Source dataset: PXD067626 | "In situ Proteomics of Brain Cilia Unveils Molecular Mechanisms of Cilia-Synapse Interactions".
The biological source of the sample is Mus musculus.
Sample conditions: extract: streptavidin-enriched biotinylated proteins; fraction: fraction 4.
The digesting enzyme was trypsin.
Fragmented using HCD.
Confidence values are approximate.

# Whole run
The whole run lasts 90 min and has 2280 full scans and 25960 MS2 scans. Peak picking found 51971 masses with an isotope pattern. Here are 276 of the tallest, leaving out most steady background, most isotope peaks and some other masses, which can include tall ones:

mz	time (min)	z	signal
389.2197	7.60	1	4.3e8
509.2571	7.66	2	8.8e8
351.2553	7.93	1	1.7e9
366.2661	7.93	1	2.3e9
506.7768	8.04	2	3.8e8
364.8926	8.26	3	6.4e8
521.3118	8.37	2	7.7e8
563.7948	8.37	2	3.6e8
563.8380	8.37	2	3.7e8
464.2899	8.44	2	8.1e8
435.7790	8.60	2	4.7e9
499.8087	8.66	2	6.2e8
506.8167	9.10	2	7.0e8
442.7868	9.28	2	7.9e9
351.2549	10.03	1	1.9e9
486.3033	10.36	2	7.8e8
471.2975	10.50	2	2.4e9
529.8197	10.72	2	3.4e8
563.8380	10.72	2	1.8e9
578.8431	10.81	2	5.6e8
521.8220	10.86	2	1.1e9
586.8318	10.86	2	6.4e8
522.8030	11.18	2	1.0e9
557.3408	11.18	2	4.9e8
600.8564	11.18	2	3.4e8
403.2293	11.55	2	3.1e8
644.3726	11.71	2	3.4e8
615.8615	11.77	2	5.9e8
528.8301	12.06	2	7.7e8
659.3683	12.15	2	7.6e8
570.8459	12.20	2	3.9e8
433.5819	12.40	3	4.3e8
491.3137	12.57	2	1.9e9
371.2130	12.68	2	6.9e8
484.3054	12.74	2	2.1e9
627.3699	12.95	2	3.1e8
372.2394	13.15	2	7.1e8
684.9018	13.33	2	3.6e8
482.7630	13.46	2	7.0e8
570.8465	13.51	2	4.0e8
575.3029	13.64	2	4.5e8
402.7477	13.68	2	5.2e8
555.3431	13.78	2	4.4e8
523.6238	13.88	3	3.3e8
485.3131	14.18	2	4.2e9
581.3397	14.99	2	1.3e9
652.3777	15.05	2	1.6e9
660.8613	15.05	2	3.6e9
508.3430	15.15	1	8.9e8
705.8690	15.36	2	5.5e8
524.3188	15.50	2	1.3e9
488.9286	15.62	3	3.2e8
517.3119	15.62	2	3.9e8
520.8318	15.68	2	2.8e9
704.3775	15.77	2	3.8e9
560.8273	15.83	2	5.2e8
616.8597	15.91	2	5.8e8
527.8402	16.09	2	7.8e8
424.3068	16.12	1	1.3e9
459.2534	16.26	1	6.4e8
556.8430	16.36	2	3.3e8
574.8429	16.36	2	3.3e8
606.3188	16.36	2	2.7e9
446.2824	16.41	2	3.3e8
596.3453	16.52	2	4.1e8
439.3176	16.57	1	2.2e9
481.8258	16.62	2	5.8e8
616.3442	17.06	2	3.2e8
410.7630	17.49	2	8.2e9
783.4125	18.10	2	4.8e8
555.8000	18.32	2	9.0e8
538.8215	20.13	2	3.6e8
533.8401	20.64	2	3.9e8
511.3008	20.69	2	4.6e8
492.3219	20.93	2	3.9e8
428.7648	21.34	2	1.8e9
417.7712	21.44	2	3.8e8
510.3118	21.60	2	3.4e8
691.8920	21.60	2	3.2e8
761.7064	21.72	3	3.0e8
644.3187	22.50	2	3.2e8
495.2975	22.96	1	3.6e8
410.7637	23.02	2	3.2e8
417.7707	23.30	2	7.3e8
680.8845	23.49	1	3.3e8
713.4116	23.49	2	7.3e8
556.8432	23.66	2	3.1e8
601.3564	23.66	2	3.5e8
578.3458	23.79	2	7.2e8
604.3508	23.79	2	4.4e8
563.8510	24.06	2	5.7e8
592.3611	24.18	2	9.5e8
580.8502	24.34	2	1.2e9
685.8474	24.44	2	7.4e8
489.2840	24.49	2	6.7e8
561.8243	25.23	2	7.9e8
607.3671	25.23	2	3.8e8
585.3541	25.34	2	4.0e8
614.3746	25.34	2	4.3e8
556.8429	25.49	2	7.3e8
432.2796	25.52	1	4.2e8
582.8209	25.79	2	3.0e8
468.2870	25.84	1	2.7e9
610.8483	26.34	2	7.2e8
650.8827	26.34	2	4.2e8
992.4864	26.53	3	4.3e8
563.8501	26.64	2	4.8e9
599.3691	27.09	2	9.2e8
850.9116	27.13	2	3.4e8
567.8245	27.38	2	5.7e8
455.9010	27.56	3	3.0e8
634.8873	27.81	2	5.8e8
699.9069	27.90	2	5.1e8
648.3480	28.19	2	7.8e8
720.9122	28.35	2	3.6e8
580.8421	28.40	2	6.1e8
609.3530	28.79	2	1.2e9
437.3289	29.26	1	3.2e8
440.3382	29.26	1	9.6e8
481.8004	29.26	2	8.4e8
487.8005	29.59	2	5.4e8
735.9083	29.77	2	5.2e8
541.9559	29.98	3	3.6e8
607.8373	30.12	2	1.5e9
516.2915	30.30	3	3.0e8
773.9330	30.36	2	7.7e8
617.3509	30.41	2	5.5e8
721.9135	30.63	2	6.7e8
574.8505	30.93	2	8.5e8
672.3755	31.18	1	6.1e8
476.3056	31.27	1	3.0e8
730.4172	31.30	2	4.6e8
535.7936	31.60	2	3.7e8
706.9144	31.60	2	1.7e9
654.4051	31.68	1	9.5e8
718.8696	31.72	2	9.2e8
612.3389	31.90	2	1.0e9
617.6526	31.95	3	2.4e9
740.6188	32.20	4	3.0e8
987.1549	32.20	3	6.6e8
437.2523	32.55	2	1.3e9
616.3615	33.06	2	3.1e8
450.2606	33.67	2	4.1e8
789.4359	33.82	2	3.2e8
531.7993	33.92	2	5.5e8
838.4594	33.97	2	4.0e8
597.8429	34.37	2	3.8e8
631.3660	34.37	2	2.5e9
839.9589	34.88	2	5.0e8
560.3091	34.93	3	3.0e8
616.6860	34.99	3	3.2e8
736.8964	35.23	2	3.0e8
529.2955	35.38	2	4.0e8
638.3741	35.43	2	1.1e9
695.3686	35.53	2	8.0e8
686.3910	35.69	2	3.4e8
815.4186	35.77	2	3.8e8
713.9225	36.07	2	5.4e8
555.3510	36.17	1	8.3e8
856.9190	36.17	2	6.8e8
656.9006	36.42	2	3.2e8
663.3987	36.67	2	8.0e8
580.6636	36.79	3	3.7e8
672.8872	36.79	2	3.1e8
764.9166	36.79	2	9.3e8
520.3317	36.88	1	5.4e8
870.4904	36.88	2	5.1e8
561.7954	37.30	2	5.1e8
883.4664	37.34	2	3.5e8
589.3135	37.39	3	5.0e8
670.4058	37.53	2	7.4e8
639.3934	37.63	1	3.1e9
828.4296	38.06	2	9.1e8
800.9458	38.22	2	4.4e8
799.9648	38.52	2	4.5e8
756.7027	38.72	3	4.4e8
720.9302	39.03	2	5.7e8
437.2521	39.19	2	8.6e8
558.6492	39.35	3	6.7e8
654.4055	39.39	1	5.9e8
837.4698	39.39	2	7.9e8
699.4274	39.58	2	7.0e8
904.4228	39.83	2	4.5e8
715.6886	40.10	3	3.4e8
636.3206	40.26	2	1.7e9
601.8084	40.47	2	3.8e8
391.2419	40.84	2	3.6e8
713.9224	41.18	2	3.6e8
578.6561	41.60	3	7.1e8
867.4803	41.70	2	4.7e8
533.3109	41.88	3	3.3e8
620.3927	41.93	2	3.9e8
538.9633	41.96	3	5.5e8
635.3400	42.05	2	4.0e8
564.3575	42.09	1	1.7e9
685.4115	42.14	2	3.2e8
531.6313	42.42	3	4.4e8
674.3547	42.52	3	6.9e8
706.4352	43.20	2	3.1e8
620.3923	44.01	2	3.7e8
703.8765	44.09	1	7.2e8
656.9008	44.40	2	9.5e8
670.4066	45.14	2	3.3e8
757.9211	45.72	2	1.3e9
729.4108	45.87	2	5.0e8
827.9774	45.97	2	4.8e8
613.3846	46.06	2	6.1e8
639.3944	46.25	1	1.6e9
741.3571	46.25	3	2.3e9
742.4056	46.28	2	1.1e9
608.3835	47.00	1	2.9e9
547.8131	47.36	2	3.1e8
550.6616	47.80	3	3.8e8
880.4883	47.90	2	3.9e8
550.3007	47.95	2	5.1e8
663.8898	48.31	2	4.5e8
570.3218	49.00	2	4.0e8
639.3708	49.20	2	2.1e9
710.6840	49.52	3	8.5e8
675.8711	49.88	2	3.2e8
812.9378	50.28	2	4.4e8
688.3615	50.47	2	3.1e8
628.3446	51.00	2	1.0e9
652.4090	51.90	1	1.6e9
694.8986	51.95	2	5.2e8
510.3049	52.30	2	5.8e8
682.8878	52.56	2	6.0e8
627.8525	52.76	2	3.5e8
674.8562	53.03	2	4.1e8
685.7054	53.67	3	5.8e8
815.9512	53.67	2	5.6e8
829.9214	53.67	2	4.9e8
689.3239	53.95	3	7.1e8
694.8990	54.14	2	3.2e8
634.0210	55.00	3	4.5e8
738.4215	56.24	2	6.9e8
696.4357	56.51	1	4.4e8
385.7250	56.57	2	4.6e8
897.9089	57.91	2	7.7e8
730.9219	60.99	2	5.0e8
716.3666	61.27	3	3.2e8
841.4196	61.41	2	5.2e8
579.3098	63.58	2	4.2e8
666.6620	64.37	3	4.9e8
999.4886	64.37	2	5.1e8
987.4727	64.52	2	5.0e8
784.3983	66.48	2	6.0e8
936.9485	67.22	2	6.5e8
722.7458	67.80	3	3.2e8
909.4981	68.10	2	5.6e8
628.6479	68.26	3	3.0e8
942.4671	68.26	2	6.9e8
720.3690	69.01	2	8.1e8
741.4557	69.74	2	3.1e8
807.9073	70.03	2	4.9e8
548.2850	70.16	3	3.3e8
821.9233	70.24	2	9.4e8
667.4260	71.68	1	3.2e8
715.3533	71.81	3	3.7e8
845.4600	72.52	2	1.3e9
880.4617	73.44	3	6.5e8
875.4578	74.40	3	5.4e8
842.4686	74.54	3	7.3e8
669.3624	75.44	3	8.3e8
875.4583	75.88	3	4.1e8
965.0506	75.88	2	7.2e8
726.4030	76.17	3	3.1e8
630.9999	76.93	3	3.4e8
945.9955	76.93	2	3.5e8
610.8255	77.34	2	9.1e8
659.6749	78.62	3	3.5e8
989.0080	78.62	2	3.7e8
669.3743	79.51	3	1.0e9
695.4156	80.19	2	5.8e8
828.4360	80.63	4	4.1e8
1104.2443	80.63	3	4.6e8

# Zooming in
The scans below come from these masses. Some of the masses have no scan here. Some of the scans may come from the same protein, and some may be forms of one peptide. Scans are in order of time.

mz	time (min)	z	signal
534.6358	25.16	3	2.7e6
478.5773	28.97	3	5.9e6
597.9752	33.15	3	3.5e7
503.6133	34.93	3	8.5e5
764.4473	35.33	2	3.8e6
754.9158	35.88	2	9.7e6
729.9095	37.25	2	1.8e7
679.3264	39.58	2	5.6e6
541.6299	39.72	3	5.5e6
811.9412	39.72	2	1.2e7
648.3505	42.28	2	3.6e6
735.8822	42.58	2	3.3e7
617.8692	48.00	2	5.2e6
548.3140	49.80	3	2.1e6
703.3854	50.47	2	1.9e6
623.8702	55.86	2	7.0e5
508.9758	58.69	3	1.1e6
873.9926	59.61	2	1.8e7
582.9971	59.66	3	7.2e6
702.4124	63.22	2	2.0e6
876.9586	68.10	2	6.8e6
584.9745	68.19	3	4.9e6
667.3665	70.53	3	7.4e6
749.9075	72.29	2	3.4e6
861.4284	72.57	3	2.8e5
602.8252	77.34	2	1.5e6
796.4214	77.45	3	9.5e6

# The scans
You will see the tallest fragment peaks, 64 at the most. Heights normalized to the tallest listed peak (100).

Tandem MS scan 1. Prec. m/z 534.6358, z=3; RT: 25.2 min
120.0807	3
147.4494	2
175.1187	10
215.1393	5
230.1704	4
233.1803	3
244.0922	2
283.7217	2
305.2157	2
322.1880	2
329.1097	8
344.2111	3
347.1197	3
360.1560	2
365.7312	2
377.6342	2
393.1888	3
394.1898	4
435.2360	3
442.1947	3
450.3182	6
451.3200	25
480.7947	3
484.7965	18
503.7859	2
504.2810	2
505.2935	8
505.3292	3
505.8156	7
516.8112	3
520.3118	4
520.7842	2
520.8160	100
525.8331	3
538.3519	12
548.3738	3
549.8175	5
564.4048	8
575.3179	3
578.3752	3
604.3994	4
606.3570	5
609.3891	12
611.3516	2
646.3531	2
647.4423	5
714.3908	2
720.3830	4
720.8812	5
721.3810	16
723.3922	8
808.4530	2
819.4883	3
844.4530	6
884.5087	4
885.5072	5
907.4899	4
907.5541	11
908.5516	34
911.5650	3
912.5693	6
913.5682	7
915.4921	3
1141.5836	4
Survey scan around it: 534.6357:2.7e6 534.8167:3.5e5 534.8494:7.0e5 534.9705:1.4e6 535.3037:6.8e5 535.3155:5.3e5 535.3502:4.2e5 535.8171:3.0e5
Top candidate: [TMTpro]-RPEAPTAALSER - 90%
Protein: Calcipressin-3 (Rcan3, Q9JKK0)
Peak labels:
ion	m/z
y1	175.12
y4	504.28
y5	575.32
y6	646.35
y8	844.45
y9	915.49
y11	1141.58
b3++	344.21
b8++	549.82
b9++	606.36
b11++	714.39
b7-H2O++	505.29
cleaved tag	305.22

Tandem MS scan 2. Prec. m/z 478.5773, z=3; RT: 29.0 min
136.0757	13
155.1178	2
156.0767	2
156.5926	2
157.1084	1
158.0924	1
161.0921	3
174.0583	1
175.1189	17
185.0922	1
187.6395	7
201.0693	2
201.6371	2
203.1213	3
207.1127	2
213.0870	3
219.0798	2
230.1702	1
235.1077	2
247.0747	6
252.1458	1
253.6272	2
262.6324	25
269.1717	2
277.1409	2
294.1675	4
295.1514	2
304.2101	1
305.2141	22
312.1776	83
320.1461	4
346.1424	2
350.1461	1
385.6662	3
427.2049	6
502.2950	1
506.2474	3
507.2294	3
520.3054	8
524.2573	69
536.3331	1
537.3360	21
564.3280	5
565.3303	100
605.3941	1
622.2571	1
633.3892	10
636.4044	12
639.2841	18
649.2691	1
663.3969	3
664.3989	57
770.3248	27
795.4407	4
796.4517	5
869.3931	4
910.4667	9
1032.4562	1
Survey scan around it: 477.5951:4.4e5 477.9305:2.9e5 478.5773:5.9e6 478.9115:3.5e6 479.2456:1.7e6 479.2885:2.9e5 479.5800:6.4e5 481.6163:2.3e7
Top candidate: [TMTpro]-PYVMDPDHR - 99%
Protein: AP-3 complex subunit beta-2 (Ap3b2, Q9JME5)
Peak labels:
ion	m/z
y1	175.12
y2	312.18
y2++	156.59
y3	427.20
y4	524.26
y4++	262.63
y5	639.28
y5++	320.15
y6	770.32
y6++	385.67
y7	869.39
y8	1032.46
b2	565.33
b3	664.40
b4	795.44
b5	910.47
y1-H2O	157.11
y1-NH3	158.09
y2-H2O	294.17
y2-NH3	295.15
y4-H2O	506.25
y4-NH3	507.23
y4-H2O++	253.63
y5-NH3	622.26
a2	537.34
a3	636.40
int. DP-CO	185.09
int. DP	213.09
int. MD-CO	219.08
int. MD	247.07
int. VMD	346.14
int. PDH	350.15
Imm-Y	136.08
cleaved tag	305.21

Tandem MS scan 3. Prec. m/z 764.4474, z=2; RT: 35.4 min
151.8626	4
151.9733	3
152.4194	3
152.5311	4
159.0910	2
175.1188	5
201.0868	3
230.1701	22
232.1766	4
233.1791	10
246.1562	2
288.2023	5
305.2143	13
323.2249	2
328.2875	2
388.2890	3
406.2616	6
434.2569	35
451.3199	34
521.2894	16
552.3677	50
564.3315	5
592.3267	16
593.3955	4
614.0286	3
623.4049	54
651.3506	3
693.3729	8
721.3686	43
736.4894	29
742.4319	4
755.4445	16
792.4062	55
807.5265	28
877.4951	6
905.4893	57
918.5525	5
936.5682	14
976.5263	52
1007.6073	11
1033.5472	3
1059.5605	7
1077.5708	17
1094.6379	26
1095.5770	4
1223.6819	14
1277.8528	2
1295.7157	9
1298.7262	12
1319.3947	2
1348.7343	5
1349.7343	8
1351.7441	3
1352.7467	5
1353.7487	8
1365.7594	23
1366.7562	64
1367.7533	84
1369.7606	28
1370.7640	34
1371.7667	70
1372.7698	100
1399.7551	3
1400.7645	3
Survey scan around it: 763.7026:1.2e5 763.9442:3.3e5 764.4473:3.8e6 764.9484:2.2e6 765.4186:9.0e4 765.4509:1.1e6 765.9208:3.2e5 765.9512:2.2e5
Top candidate: [TMTpro]-ESAEALATK[TMTpro] - 99%
Protein: Shootin-1 (Shtn1, Q8K2Q9)
Peak labels:
ion	m/z
y1	451.32
y2	552.37
y3	623.40
y4	736.49
y5	807.53
y6	936.57
y7	1007.61
y8	1094.64
b1	434.26
b2	521.29
b3	592.33
b4	721.37
b5	792.41
b6	905.49
b7	976.53
b8	1077.57
y6-H2O	918.55
b8-H2O	1059.56
a1	406.26
a3	564.33
a4	693.37
a6	877.50
p-H2O++	755.44
int. AE	201.09
cleaved tag	305.21

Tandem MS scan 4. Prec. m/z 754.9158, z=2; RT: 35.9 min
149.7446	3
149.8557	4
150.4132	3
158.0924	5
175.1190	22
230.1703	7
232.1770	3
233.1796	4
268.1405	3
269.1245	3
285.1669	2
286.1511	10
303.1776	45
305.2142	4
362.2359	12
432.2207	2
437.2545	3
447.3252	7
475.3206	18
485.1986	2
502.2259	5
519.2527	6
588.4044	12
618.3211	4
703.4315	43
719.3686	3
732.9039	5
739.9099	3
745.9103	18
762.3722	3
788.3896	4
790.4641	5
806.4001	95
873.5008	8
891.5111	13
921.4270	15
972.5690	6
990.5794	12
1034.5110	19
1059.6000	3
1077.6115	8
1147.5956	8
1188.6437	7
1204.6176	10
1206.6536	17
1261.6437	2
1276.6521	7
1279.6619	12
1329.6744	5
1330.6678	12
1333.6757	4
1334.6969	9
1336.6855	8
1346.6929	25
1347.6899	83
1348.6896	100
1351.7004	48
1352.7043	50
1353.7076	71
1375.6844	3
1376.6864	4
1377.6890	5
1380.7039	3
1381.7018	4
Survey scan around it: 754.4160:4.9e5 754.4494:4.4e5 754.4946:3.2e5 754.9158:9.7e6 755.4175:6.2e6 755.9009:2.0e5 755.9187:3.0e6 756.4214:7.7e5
Top candidate: [TMTpro]-GIIDSTVSEQR - 99%
Protein: Plasma membrane calcium-transporting ATPase 1 (Atp2b1, G5E829)
Peak labels:
ion	m/z
y1	175.12
y2	303.18
y3	432.22
y4	519.25
y5	618.32
y6	719.37
y7	806.40
y8	921.43
y9	1034.51
y10	1147.60
b1	362.24
b2	475.32
b3	588.40
b4	703.43
b5	790.46
b6	891.51
b7	990.58
b8	1077.61
b9	1206.65
y1-NH3	158.09
y2-H2O	285.17
y2-NH3	286.15
y4-NH3	502.23
y7-H2O	788.39
b6-H2O	873.50
b7-H2O	972.57
b8-H2O	1059.60
b9-H2O	1188.64
a2	447.33
p-H2O++	745.91
cleaved tag	305.21

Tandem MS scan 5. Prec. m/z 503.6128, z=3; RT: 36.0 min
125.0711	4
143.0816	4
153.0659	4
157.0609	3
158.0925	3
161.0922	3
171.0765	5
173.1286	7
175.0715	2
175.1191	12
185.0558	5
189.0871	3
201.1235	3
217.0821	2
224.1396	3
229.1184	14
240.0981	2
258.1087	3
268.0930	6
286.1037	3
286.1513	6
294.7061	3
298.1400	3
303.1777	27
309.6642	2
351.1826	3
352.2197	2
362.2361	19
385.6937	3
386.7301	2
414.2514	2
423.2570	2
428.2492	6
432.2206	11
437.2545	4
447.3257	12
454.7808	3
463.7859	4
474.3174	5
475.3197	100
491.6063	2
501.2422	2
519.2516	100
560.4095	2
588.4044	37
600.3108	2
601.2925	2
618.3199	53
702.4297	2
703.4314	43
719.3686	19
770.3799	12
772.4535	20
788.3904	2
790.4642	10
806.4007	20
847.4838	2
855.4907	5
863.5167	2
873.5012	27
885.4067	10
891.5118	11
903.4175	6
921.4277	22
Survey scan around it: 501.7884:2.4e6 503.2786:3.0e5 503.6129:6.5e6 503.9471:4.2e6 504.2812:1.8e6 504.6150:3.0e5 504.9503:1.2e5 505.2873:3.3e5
Same neutral mass as scan 4, at another charge and at about the same time. The peaks in common include that scan's y1, y2, y3, y4, y5, y6, y7 and y8.
Top candidate: [TMTpro]-GIIDSTVSEQR - 99%
Protein: Plasma membrane calcium-transporting ATPase 1 (Atp2b1, G5E829)
Peak labels:
ion	m/z
y1	175.12
y2	303.18
y3	432.22
y4	519.25
y5	618.32
y5++	309.66
y6	719.37
y7	806.40
y8	921.43
b1	362.24
b2	475.32
b3	588.40
b4	703.43
b5	790.46
b6	891.51
y1-NH3	158.09
y2-NH3	286.15
y4-H2O	501.24
y5-H2O	600.31
y5-NH3	601.29
y6-H2O++	351.18
y7-H2O	788.39
y8-H2O	903.42
b5-H2O	772.45
b6-H2O	873.50
a2	447.33
a3	560.41
a6	863.52
int. ST-CO	161.09
int. ST-H2O	171.08
int. TV-CO	173.13
int. ST	189.09
int. TV	201.12
int. SE	217.08
int. ID	229.12
int. EQ-H2O	240.10
int. EQ	258.11

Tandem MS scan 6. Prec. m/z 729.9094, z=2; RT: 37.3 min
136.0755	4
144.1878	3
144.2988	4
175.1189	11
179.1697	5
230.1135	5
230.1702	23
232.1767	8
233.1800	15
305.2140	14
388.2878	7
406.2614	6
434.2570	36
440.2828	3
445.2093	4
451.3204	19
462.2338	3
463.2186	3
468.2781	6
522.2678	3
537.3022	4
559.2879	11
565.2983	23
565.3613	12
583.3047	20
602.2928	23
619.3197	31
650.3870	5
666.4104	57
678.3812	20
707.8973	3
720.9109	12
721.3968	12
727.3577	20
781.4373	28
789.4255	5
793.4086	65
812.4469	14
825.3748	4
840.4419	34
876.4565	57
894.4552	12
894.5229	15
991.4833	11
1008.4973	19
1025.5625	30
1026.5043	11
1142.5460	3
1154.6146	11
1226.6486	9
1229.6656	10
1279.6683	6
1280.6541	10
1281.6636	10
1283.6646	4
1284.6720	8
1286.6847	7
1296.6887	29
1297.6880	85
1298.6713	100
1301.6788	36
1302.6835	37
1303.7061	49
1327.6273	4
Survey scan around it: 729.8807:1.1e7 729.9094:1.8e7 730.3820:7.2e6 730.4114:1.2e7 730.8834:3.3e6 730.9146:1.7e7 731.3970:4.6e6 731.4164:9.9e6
Top candidate: [TMTpro]-EMLDTNK[TMTpro] - 99%
Protein: AP-3 complex subunit beta-2 (Ap3b2, Q9JME5)
Peak labels:
ion	m/z
y1	451.32
y2	565.36
y3	666.41
y4	781.44
y5	894.52
y6	1025.56
b1	434.26
b2	565.30
b3	678.38
b4	793.41
b5	894.46
b6	1008.50
a1	406.26
a2	537.30
a3	650.39
p-H2O++	720.91
p-NH3++	721.40
cleaved tag	305.21
Probable second peptide in the scan: [TMTpro]-YDSGIPPYSR (2+, m/z 729.88): y1 175.12, y4 522.27, b2 583.30, y5 619.32, b4 727.36, y7 789.43, b5 840.44, y8 876.46, y9 991.48

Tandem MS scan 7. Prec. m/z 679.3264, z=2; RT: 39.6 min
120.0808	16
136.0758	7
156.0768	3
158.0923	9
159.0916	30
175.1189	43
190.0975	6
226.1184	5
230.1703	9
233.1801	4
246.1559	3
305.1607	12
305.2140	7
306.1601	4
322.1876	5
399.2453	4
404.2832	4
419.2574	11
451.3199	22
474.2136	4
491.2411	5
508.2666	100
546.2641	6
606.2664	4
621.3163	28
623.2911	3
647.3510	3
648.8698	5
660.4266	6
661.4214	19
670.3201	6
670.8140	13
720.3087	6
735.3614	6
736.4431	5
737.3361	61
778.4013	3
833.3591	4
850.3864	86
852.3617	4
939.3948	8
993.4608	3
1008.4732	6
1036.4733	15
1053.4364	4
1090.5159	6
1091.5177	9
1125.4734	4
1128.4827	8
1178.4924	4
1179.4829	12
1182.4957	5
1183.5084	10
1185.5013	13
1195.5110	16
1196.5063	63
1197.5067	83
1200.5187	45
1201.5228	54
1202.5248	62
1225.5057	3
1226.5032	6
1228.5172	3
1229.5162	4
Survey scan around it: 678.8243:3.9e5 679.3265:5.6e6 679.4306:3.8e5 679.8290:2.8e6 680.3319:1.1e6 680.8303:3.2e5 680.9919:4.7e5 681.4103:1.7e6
Top candidate: [TMTpro]-NSDNDWFR - 99%
Protein: Ubiquitin-fold modifier-conjugating enzyme 1 (Ufc1, Q9CR09)
Peak labels:
ion	m/z
y1	175.12
y2	322.19
y3	508.27
y4	623.29
y5	737.34
y6	852.36
y7	939.39
b1	419.26
b3	621.32
b4	735.36
b5	850.39
b6	1036.47
y1-NH3	158.09
y2-NH3	305.16
y3-NH3	491.24
y4-NH3	606.27
y5-NH3	720.31
b5-NH3	833.36
a6	1008.47
p-H2O++	670.32
p-NH3++	670.81
Imm-F	120.08
Imm-W	159.09
cleaved tag	305.21

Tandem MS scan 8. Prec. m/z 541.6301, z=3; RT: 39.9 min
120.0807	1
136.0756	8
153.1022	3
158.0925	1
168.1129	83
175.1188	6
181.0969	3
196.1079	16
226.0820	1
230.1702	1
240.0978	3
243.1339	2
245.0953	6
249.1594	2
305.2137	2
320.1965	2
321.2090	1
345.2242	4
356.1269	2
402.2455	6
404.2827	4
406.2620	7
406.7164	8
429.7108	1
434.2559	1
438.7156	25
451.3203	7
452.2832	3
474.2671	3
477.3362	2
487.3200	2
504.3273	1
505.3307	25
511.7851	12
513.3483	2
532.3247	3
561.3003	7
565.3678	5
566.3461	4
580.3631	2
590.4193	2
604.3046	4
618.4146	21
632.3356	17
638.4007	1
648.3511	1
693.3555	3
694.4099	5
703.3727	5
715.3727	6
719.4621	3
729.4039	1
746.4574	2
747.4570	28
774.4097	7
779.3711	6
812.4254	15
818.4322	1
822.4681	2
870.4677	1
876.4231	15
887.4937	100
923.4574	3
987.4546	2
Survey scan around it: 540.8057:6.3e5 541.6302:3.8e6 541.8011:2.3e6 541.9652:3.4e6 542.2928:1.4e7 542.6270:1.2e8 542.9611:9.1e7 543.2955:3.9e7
Top candidate: [TMTpro]-TVIEPM[Oxidation]ASEGLR - 99%
Protein: Plasma membrane calcium-transporting ATPase 1 (Atp2b1, G5E829)
Peak labels:
ion	m/z
y1	175.12
y3	345.22
y4	474.27
y5	561.30
y6	632.34
y7	779.37
y8	876.42
y8++	438.72
b1	406.26
b2	505.33
b3	618.41
b4	747.46
y1-NH3	158.09
y7-CH4SO	715.37
y8-CH4SO	812.43
y8-CH4SO++	406.72
y8-H2O++	429.71
y9-H2O	987.45
b2-H2O	487.32
a2	477.34
a3	590.42
a4	719.46
cleaved tag	305.21

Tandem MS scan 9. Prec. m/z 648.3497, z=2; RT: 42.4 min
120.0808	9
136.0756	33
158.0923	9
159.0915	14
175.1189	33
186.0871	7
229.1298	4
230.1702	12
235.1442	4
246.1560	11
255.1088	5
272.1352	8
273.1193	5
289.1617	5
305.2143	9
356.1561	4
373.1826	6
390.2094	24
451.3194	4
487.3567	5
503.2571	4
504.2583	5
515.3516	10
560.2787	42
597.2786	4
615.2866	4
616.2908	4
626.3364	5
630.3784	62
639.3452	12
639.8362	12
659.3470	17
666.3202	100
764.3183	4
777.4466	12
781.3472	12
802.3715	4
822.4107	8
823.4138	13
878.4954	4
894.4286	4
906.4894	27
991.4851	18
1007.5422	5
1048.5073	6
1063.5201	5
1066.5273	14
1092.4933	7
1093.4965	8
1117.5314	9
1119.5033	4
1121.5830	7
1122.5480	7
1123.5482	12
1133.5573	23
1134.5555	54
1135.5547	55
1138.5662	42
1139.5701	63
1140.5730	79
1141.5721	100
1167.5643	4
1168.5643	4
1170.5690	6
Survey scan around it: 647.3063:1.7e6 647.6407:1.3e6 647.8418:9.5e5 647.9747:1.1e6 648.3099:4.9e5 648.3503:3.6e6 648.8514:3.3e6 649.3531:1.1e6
Top candidate: [TMTpro]-PIDFETNR - 99%
Protein: Cadherin-2 (Cdh2, P15116)
Peak labels:
ion	m/z
y1	175.12
y2	289.16
y3	390.21
y5	666.32
y6	781.35
y7	894.43
b2	515.35
b3	630.38
b4	777.45
b5	906.49
b6	1007.54
b7	1121.58
y1-NH3	158.09
y2-NH3	272.14
y3-NH3	373.18
y6-NH3	764.32
a2	487.36
a5	878.50
p-H2O++	639.35
p-NH3++	639.84
Imm-F	120.08
cleaved tag	305.21

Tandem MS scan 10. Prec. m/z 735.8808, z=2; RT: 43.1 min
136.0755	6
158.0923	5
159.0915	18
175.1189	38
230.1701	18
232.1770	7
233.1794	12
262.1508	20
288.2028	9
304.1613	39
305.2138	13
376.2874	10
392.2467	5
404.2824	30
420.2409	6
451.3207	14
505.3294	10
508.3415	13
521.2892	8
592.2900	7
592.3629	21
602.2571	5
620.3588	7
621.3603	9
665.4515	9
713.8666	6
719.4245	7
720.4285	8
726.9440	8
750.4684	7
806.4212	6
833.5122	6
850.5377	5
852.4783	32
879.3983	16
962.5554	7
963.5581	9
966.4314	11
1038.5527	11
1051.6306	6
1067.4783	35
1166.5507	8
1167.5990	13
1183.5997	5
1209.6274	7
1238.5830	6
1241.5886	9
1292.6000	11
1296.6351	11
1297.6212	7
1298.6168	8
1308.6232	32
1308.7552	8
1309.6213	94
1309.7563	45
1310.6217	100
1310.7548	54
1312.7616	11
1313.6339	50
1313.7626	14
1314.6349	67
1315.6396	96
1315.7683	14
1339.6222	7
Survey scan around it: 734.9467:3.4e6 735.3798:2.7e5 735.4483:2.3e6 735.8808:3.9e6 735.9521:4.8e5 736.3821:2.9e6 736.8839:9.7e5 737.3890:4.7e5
Top candidate: [TMTpro]-VTSPYWEER - 99%
Protein: Ubiquitin carboxyl-terminal hydrolase CYLD (Cyld, Q80TQ2)
Peak labels:
ion	m/z
y1	175.12
y2	304.16
y6	879.40
y7	966.43
y8	1067.48
b1	404.28
b2	505.33
b3	592.36
b5	852.48
b6	1038.55
b7	1167.60
b8	1296.64
y1-NH3	158.09
y4-NH3	602.26
a1	376.29
Imm-Y	136.08
Imm-W	159.09
cleaved tag	305.21

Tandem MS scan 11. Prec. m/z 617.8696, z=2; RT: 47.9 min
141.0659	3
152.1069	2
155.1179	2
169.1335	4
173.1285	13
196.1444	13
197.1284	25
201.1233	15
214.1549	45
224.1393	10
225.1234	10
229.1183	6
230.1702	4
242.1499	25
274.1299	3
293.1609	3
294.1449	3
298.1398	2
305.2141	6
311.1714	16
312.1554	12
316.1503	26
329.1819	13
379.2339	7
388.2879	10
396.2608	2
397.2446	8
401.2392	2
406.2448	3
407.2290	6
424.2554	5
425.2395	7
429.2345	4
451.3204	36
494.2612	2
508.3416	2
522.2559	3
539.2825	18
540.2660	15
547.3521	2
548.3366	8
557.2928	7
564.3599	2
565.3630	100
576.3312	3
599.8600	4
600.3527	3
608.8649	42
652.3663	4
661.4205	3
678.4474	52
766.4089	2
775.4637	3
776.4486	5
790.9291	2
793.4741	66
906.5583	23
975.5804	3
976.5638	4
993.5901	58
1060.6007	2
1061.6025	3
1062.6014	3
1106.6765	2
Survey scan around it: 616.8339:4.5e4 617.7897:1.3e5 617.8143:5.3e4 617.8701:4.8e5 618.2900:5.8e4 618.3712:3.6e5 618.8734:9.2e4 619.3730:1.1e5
Top candidate: QLSLDINK[TMTpro] - 99%
Protein: Bromodomain-containing protein 2 (Brd2, Q7JJ13) (or a close relative)
Peak labels:
ion	m/z
y1	451.32
y2	565.36
y3	678.45
y4	793.47
y4++	397.24
y5	906.56
y6	993.59
y7	1106.68
b2	242.15
b3	329.18
b5	557.29
y2-H2O	547.35
y2-NH3	548.34
y3-NH3	661.42
y4-H2O	775.46
y4-NH3	776.45
y6-H2O	975.58
y6-NH3	976.56
b2-H2O	224.14
b2-NH3	225.12
b3-H2O	311.17
b3-NH3	312.16
b4-H2O	424.26
b4-NH3	425.24
b5-H2O	539.28
b5-NH3	540.27
b6-H2O	652.37
b7-H2O	766.41
a2	214.15
p-H2O++	608.86
int. LS-CO	173.13
int. LS	201.12
int. LD	229.12
int. SLD-H2O	298.14
int. SLD	316.15
int. LSLD	429.23
cleaved tag	305.21

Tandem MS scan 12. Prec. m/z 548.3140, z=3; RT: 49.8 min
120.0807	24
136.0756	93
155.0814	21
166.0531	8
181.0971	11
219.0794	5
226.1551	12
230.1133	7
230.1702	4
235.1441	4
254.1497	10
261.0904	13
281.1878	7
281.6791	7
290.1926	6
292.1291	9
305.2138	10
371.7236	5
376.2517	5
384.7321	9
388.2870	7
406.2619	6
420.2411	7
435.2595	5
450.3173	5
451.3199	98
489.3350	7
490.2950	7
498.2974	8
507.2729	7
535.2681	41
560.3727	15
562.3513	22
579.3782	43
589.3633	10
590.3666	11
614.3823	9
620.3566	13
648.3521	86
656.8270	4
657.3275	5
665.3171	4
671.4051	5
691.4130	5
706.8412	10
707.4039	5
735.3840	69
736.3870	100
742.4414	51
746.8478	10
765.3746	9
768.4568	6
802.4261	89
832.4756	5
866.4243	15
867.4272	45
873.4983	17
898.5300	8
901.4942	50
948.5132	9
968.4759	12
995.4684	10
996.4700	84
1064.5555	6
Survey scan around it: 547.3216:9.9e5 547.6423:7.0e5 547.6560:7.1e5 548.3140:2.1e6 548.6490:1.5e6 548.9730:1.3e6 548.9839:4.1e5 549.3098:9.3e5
Top candidate: [TMTpro]-DDLPGVYQK[TMTpro] - 99%
Protein: Superkiller complex protein 3 (Skic3, F8VPK0)
Peak labels:
ion	m/z
y1	451.32
y2	579.38
y2++	290.19
y3	742.44
y3++	371.72
y5	898.53
y6++	498.30
b1	420.24
b2	535.27
b3	648.35
b5	802.43
b6	901.49
b7	1064.56
y2-NH3	562.35
y2-NH3++	281.68
a2	507.27
a3	620.36
a6	873.50
int. PG	155.08
int. PGV	254.15
int. YQ	292.13
Imm-Y	136.08
cleaved tag	305.21

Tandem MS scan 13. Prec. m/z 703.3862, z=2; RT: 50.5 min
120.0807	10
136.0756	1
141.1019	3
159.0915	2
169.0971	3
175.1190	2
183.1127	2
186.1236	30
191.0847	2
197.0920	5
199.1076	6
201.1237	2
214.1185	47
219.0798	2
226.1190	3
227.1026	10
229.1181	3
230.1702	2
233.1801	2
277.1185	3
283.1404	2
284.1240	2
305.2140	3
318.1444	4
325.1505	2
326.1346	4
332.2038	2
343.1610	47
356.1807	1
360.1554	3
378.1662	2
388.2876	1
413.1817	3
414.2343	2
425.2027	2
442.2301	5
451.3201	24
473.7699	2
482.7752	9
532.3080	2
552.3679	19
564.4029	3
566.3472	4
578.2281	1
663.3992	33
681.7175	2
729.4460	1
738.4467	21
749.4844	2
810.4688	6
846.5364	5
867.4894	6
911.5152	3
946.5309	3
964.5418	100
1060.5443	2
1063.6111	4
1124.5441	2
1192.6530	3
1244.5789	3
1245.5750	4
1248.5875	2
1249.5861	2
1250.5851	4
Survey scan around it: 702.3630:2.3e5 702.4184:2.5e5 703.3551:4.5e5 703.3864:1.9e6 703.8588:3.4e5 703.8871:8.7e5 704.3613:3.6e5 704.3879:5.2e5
Top candidate: NVEVPEWTK[TMTpro] - 99%
Protein: AP-3 complex subunit beta-2 (Ap3b2, Q9JME5)
Peak labels:
ion	m/z
y1	451.32
y2	552.37
y3	738.45
y4	867.49
y5	964.54
y5++	482.78
y6	1063.61
y6++	532.31
y7	1192.65
b2	214.12
b3	343.16
b4	442.23
y5-H2O	946.53
y5-H2O++	473.77
b2-NH3	197.09
b3-H2O	325.15
b3-NH3	326.13
b4-NH3	425.20
a2	186.12
a4	414.23
int. PE-CO	199.11
int. VE-CO	201.12
int. PE	227.10
int. VE	229.12
int. PEW	413.18
Imm-W	159.09
cleaved tag	305.21

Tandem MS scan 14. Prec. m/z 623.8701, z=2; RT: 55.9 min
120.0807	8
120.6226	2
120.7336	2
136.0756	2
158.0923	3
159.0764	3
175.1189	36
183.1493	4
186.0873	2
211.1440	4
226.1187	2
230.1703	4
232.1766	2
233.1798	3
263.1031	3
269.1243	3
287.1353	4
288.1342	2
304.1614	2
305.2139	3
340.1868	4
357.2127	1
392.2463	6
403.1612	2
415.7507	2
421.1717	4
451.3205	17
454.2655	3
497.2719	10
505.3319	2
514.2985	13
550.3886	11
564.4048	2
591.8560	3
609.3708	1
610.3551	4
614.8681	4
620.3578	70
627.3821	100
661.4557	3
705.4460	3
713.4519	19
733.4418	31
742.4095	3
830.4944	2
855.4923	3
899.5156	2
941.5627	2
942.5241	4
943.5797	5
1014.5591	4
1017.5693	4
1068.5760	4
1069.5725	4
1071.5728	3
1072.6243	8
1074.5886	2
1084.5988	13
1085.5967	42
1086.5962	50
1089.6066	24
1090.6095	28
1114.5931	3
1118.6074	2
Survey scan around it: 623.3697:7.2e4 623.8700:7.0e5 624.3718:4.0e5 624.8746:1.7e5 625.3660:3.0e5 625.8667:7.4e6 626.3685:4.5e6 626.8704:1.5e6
Top candidate: [TMTpro]-SIDIPLER - 99%
Protein: RNA N(6)-adenosine-methyltransferase METTL16 (Mettl16, Q9CQG2) (or a close relative)
Peak labels:
ion	m/z
y1	175.12
y2	304.16
y4	514.30
y5	627.38
y6	742.41
y7	855.49
b1	392.25
b2	505.33
b3	620.36
b4	733.44
b5	830.49
b6	943.58
b7	1072.62
y1-NH3	158.09
y2-NH3	287.14
y4-NH3	497.27
y5-H2O	609.37
y5-NH3	610.36
a4	705.45
p-H2O++	614.87
int. IP-CO	183.15
int. IP	211.14
int. PLE	340.19
cleaved tag	305.21

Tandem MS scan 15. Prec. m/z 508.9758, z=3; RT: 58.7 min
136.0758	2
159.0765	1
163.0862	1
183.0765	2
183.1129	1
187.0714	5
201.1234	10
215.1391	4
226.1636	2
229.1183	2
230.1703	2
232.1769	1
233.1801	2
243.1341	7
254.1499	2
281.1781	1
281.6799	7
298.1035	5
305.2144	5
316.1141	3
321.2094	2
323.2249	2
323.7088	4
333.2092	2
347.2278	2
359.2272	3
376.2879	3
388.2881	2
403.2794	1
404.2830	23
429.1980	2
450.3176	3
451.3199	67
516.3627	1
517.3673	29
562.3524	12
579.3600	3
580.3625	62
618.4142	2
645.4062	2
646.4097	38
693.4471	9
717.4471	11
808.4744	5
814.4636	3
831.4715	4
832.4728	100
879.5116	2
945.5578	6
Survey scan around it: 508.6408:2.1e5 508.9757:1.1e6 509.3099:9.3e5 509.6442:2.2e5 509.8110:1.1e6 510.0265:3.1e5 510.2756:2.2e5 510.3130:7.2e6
Top candidate: [TMTpro]-VIEADLEK[TMTpro] - 99%
Protein: Zinc transporter ZIP3 (Slc39a3, Q99K24)
Peak labels:
ion	m/z
y1	451.32
y1++	226.16
y2	580.36
y3	693.45
y3++	347.23
y4	808.47
y5	879.51
b1	404.28
b2	517.37
b3	646.41
b4	717.45
b5	832.47
b6	945.56
y2-H2O	562.35
y2-H2O++	281.68
b5-H2O	814.46
a1	376.29
a3	618.41
int. AD-CO	159.08
int. AD	187.07
int. DL-CO	201.12
int. IE-CO	215.14
int. DL	229.12
int. IE	243.13
int. EAD-H2O	298.10
int. EAD	316.11
int. IEAD	429.20
cleaved tag	305.21

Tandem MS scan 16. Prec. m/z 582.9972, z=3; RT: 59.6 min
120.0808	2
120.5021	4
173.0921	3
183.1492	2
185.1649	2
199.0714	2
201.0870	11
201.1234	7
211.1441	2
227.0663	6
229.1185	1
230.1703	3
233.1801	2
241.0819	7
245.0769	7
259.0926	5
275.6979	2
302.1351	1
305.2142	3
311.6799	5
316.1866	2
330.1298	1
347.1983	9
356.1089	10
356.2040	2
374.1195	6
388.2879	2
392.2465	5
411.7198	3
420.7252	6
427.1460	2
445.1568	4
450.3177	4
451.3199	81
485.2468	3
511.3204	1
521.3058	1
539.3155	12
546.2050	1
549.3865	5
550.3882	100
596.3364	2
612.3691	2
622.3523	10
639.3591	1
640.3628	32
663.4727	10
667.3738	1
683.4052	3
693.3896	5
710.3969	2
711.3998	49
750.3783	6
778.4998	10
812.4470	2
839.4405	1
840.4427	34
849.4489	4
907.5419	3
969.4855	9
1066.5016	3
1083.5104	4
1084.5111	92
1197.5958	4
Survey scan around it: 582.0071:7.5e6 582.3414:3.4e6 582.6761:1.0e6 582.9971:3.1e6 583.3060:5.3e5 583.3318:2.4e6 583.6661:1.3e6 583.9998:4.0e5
Top candidate: [TMTpro]-SFTAEEDIVK[TMTpro] - 99%
Protein: AP-3 complex subunit beta-2 (Ap3b2, Q9JME5)
Peak labels:
ion	m/z
y1	451.32
y2	550.39
y2++	275.70
y3	663.47
y4	778.50
y5	907.54
b1	392.25
b2	539.32
b3	640.36
b4	711.40
b5	840.44
b6	969.49
b7	1084.51
b8	1197.60
b2-H2O	521.31
b3-H2O	622.35
b4-H2O	693.39
b7-H2O	1066.50
a2	511.32
a3	612.37
a4	683.41
a5	812.45
int. TA	173.09
int. AE	201.09
int. DI-CO	201.12
int. ED-H2O	227.07
int. DI	229.12
int. EE-H2O	241.08
int. ED	245.08
int. EE	259.09
int. TAE	302.14
int. AEE	330.13
int. EED-H2O	356.11
int. EED	374.12
int. AEED	445.16
Imm-F	120.08
cleaved tag	305.21

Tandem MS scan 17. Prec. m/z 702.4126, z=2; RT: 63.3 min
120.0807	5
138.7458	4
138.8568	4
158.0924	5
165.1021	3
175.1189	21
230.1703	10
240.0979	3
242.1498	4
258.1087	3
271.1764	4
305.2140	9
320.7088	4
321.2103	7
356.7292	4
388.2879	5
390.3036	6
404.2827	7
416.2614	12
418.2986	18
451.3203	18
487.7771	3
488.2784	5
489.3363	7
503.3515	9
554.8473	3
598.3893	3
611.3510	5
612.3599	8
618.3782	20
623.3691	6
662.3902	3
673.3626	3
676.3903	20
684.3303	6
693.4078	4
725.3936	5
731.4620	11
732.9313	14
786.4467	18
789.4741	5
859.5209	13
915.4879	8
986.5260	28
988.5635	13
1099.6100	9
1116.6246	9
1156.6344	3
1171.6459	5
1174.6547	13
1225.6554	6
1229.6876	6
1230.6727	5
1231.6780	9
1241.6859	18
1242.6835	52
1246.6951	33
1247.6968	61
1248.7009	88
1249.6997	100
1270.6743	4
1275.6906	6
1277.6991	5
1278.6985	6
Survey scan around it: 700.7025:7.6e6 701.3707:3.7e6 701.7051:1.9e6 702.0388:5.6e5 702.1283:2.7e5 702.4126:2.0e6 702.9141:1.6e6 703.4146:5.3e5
Top candidate: [TMTpro]-LAELQEQLR - 99%
Protein: Bromodomain-containing protein 2 (Brd2, Q7JJ13)
Peak labels:
ion	m/z
y1	175.12
y3	416.26
y5	673.36
y6	786.45
y7	915.49
y8	986.53
b1	418.30
b2	489.34
b3	618.38
b4	731.46
b5	859.52
b6	988.56
b7	1116.62
y1-NH3	158.09
y2-NH3	271.18
a1	390.30
p-H2O++	693.41
cleaved tag	305.21

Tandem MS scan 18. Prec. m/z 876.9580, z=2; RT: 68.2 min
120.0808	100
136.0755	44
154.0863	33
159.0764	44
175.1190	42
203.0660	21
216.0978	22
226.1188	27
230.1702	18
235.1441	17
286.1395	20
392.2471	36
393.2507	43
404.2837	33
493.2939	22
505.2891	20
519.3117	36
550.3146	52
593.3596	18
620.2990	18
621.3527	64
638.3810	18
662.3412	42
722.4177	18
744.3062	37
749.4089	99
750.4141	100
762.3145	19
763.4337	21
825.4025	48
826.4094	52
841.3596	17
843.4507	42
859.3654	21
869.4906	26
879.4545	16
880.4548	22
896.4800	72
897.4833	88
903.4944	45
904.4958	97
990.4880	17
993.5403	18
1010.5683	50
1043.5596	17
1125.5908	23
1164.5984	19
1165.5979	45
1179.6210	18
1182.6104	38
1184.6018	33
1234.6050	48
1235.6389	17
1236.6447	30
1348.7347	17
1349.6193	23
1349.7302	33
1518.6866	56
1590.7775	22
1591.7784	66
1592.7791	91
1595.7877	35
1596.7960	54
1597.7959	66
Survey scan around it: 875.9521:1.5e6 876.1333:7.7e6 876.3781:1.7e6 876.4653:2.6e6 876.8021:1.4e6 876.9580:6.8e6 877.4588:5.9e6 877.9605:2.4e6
Top candidate: [TMTpro]-VDMLLGAETQSER - 90%
Protein: Rho guanine nucleotide exchange factor 26 (Arhgef26, D3YYY8)
Peak labels:
ion	m/z
y1	175.12
y5	620.30
y9	990.49
y11	1234.61
y12	1349.62
b1	404.28
b2	519.31
b4	763.43

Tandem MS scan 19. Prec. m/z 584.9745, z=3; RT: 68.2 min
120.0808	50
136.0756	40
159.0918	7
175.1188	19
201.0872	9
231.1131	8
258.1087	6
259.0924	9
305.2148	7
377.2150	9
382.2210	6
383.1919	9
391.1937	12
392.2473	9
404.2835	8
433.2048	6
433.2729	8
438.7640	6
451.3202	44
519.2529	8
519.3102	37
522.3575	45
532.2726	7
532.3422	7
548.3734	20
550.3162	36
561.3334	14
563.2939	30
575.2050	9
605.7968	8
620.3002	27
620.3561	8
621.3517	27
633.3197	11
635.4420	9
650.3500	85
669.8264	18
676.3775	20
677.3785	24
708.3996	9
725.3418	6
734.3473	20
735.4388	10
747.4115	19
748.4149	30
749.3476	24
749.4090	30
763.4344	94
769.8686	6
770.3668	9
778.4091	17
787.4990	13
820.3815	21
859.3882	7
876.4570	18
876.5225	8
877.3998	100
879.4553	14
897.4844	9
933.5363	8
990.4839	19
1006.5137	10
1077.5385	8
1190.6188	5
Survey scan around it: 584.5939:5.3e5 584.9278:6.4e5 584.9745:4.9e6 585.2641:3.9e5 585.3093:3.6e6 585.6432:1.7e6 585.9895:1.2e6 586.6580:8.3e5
Same neutral mass as scan 18, in a different charge state and at about the same time. The peaks in common include scan 18's b1, b2, b4, y1, y5 and y9.
Top candidate: [TMTpro]-VDMLLGAETQSER - 99%
Protein: Rho guanine nucleotide exchange factor 26 (Arhgef26, D3YYY8)
Peak labels:
ion	m/z
y1	175.12
y3	391.19
y4	519.25
y5	620.30
y6	749.35
y7	820.38
y8	877.40
y9	990.48
b1	404.28
b2	519.31
b3	650.35
b4	763.43
b5	876.52
b6	933.54
y8-H2O	859.39
a4	735.44
int. GAE	258.11
cleaved tag	305.21

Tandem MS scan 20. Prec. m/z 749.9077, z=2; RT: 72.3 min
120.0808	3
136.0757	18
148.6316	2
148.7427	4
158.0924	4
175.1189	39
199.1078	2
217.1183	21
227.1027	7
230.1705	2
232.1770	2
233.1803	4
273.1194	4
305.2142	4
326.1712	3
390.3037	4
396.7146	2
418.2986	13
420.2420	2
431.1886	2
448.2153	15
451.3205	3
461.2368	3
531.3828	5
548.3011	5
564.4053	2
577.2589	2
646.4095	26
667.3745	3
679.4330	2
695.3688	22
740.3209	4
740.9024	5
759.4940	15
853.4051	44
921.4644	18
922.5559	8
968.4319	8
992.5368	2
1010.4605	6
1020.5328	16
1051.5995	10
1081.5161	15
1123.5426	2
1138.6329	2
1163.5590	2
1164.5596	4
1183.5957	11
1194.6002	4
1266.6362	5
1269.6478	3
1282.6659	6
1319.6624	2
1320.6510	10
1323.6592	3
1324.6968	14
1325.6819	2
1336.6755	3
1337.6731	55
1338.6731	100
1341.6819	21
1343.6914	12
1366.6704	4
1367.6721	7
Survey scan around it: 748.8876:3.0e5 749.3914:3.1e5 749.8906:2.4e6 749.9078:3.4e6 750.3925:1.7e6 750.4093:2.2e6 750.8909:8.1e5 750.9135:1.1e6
Top candidate: [TMTpro]-LLDLYESADR - 99%
Protein: Superkiller complex protein 3 (Skic3, F8VPK0)
Peak labels:
ion	m/z
y1	175.12
y4	448.22
y5	577.26
y6	740.32
y7	853.41
y8	968.43
y9	1081.52
b1	418.30
b2	531.38
b3	646.41
b4	759.49
b5	922.56
b6	1051.60
b7	1138.63
b9	1324.70
y1-NH3	158.09
y2-NH3	273.12
y4-NH3	431.19
a1	390.30
p-H2O++	740.90
Imm-Y	136.08
cleaved tag	305.21

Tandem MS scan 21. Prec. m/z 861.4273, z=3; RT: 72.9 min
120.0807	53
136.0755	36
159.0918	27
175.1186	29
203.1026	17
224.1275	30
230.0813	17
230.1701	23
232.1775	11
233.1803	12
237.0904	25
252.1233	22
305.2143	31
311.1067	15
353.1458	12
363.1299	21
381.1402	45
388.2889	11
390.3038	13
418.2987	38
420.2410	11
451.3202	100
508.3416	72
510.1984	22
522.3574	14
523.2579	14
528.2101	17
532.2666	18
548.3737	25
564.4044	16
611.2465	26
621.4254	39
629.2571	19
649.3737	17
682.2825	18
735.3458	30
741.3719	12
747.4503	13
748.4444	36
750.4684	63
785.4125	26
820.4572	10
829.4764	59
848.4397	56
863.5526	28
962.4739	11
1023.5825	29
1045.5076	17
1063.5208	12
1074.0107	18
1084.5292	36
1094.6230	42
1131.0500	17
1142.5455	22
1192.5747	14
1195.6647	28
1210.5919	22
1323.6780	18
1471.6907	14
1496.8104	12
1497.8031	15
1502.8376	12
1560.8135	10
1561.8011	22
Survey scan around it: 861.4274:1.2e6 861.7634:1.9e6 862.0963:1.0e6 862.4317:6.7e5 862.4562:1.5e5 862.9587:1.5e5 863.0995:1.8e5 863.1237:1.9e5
Top candidate: none found

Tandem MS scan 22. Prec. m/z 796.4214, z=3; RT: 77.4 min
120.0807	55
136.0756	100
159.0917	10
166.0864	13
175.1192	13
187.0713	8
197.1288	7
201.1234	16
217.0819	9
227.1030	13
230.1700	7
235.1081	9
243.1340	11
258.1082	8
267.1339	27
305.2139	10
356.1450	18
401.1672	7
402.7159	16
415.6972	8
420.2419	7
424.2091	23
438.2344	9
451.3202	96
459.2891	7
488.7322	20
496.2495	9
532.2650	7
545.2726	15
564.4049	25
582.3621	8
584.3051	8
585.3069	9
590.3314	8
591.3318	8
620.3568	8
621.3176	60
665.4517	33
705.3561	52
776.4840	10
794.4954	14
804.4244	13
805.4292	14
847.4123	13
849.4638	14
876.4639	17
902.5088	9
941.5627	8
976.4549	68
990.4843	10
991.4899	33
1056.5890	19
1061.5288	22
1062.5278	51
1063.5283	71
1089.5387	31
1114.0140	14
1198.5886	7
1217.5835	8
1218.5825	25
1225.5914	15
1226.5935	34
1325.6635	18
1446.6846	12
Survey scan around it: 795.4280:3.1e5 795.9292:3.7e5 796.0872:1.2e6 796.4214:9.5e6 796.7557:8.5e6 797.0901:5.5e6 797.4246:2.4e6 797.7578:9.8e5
Top candidate: [TMTpro]-DSNPEEIEIDFETLK[TMTpro] - 99%
Protein: Bromodomain-containing protein 2 (Brd2, Q7JJ13)
Peak labels:
ion	m/z
y1	451.32
y2	564.40
y3	665.45
y4	794.50
y5	941.56
y6	1056.59
b1	420.24
b3	621.32
b5	847.41
b6	976.45
b7	1089.54
b8	1218.58
b10	1446.68
y4-H2O	776.48
int. PEE	356.15
Imm-F	120.08
cleaved tag	305.21

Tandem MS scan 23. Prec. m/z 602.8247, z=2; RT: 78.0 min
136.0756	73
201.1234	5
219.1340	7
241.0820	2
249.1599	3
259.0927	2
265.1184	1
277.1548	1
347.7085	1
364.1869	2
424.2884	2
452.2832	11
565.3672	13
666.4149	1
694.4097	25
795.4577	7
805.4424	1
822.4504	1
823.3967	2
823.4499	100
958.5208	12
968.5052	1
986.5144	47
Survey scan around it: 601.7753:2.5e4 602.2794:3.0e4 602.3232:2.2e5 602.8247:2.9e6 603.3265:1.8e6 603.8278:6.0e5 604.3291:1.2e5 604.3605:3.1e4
Top candidate: [TMTpro]-FLEEYLS - 98%
Protein: Dolichyl-diphosphooligosaccharide--protein glycosyltransferase subunit DAD1 (Dad1, P61804)
Peak labels:
ion	m/z
y2	219.13
b1	452.28
b2	565.37
b3	694.41
b4	823.45
b5	986.51
y2-H2O	201.12
y3-H2O	364.19
b4-H2O	805.44
b5-H2O	968.51
a1	424.29
a3	666.41
a4	795.46
a5	958.52
int. EE-H2O	241.08
int. YL-CO	249.16
int. EE	259.09
int. YL	277.15
Imm-Y	136.08

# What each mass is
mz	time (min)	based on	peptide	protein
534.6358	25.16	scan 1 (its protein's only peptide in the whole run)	[TMTpro]-RPEAPTAALSER	Rcan3 (rests on one peptide)
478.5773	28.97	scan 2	[TMTpro]-PYVMDPDHR	Ap3b2
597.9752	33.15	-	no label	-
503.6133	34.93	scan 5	[TMTpro]-GIIDSTVSEQR	Atp2b1
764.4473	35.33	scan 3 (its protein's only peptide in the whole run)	[TMTpro]-ESAEALATK[TMTpro]	Shtn1 (rests on one peptide)
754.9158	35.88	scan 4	[TMTpro]-GIIDSTVSEQR	Atp2b1
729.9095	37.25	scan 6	[TMTpro]-EMLDTNK[TMTpro]	Ap3b2
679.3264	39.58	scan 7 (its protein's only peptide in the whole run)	[TMTpro]-NSDNDWFR	Ufc1 (rests on one peptide)
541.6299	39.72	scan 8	[TMTpro]-TVIEPM[Oxidation]ASEGLR	Atp2b1
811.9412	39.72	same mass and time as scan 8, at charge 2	[TMTpro]-TVIEPM[Oxidation]ASEGLR	Atp2b1
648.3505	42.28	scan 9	[TMTpro]-PIDFETNR	Cdh2
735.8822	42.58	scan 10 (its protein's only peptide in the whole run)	[TMTpro]-VTSPYWEER	Cyld (rests on one peptide)
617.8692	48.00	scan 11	QLSLDINK[TMTpro]	Brd2 (or a close relative)
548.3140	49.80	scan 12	[TMTpro]-DDLPGVYQK[TMTpro]	Skic3
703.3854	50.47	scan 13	NVEVPEWTK[TMTpro]	Ap3b2
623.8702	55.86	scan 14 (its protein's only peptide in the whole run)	[TMTpro]-SIDIPLER	Mettl16 (or a close relative) (rests on one peptide)
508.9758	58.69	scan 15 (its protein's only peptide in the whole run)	[TMTpro]-VIEADLEK[TMTpro]	Slc39a3 (rests on one peptide)
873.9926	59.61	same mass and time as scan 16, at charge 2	[TMTpro]-SFTAEEDIVK[TMTpro]	Ap3b2
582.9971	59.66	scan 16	[TMTpro]-SFTAEEDIVK[TMTpro]	Ap3b2
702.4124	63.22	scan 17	[TMTpro]-LAELQEQLR	Brd2
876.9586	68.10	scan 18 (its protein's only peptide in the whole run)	[TMTpro]-VDMLLGAETQSER	Arhgef26 (rests on one peptide)
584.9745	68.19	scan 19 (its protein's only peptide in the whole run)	[TMTpro]-VDMLLGAETQSER	Arhgef26 (rests on one peptide)
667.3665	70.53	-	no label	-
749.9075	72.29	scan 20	[TMTpro]-LLDLYESADR	Skic3
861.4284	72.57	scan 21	no label	-
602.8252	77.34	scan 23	[TMTpro]-FLEEYLS	Dad1
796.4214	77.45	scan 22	[TMTpro]-DSNPEEIEIDFETLK[TMTpro]	Brd2

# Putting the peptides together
- Scans 2, 6, 13 and 16: 4 peptides of AP-3 complex subunit beta-2 (Ap3b2, Q9JME5). These scans cover residues 44-50, 295-303, 529-538 and 655-663 of its 1082 residues.
- Scans 4, 5 and 8: 2 peptides of Plasma membrane calcium-transporting ATPase 1 (Atp2b1, G5E829). These scans cover residues 635-646 and 779-789 of its 1220 residues.
- Scans 11, 17 and 22: 3 peptides of Bromodomain-containing protein 2 (Brd2, Q7JJ13). These scans cover residues 518-526, 647-654 and 676-690 of its 798 residues. 1 of the peptides could also come from a close relative.
- Scans 12 and 20: 2 peptides of Superkiller complex protein 3 (Skic3, F8VPK0). These scans cover residues 94-112 of its 1563 residues.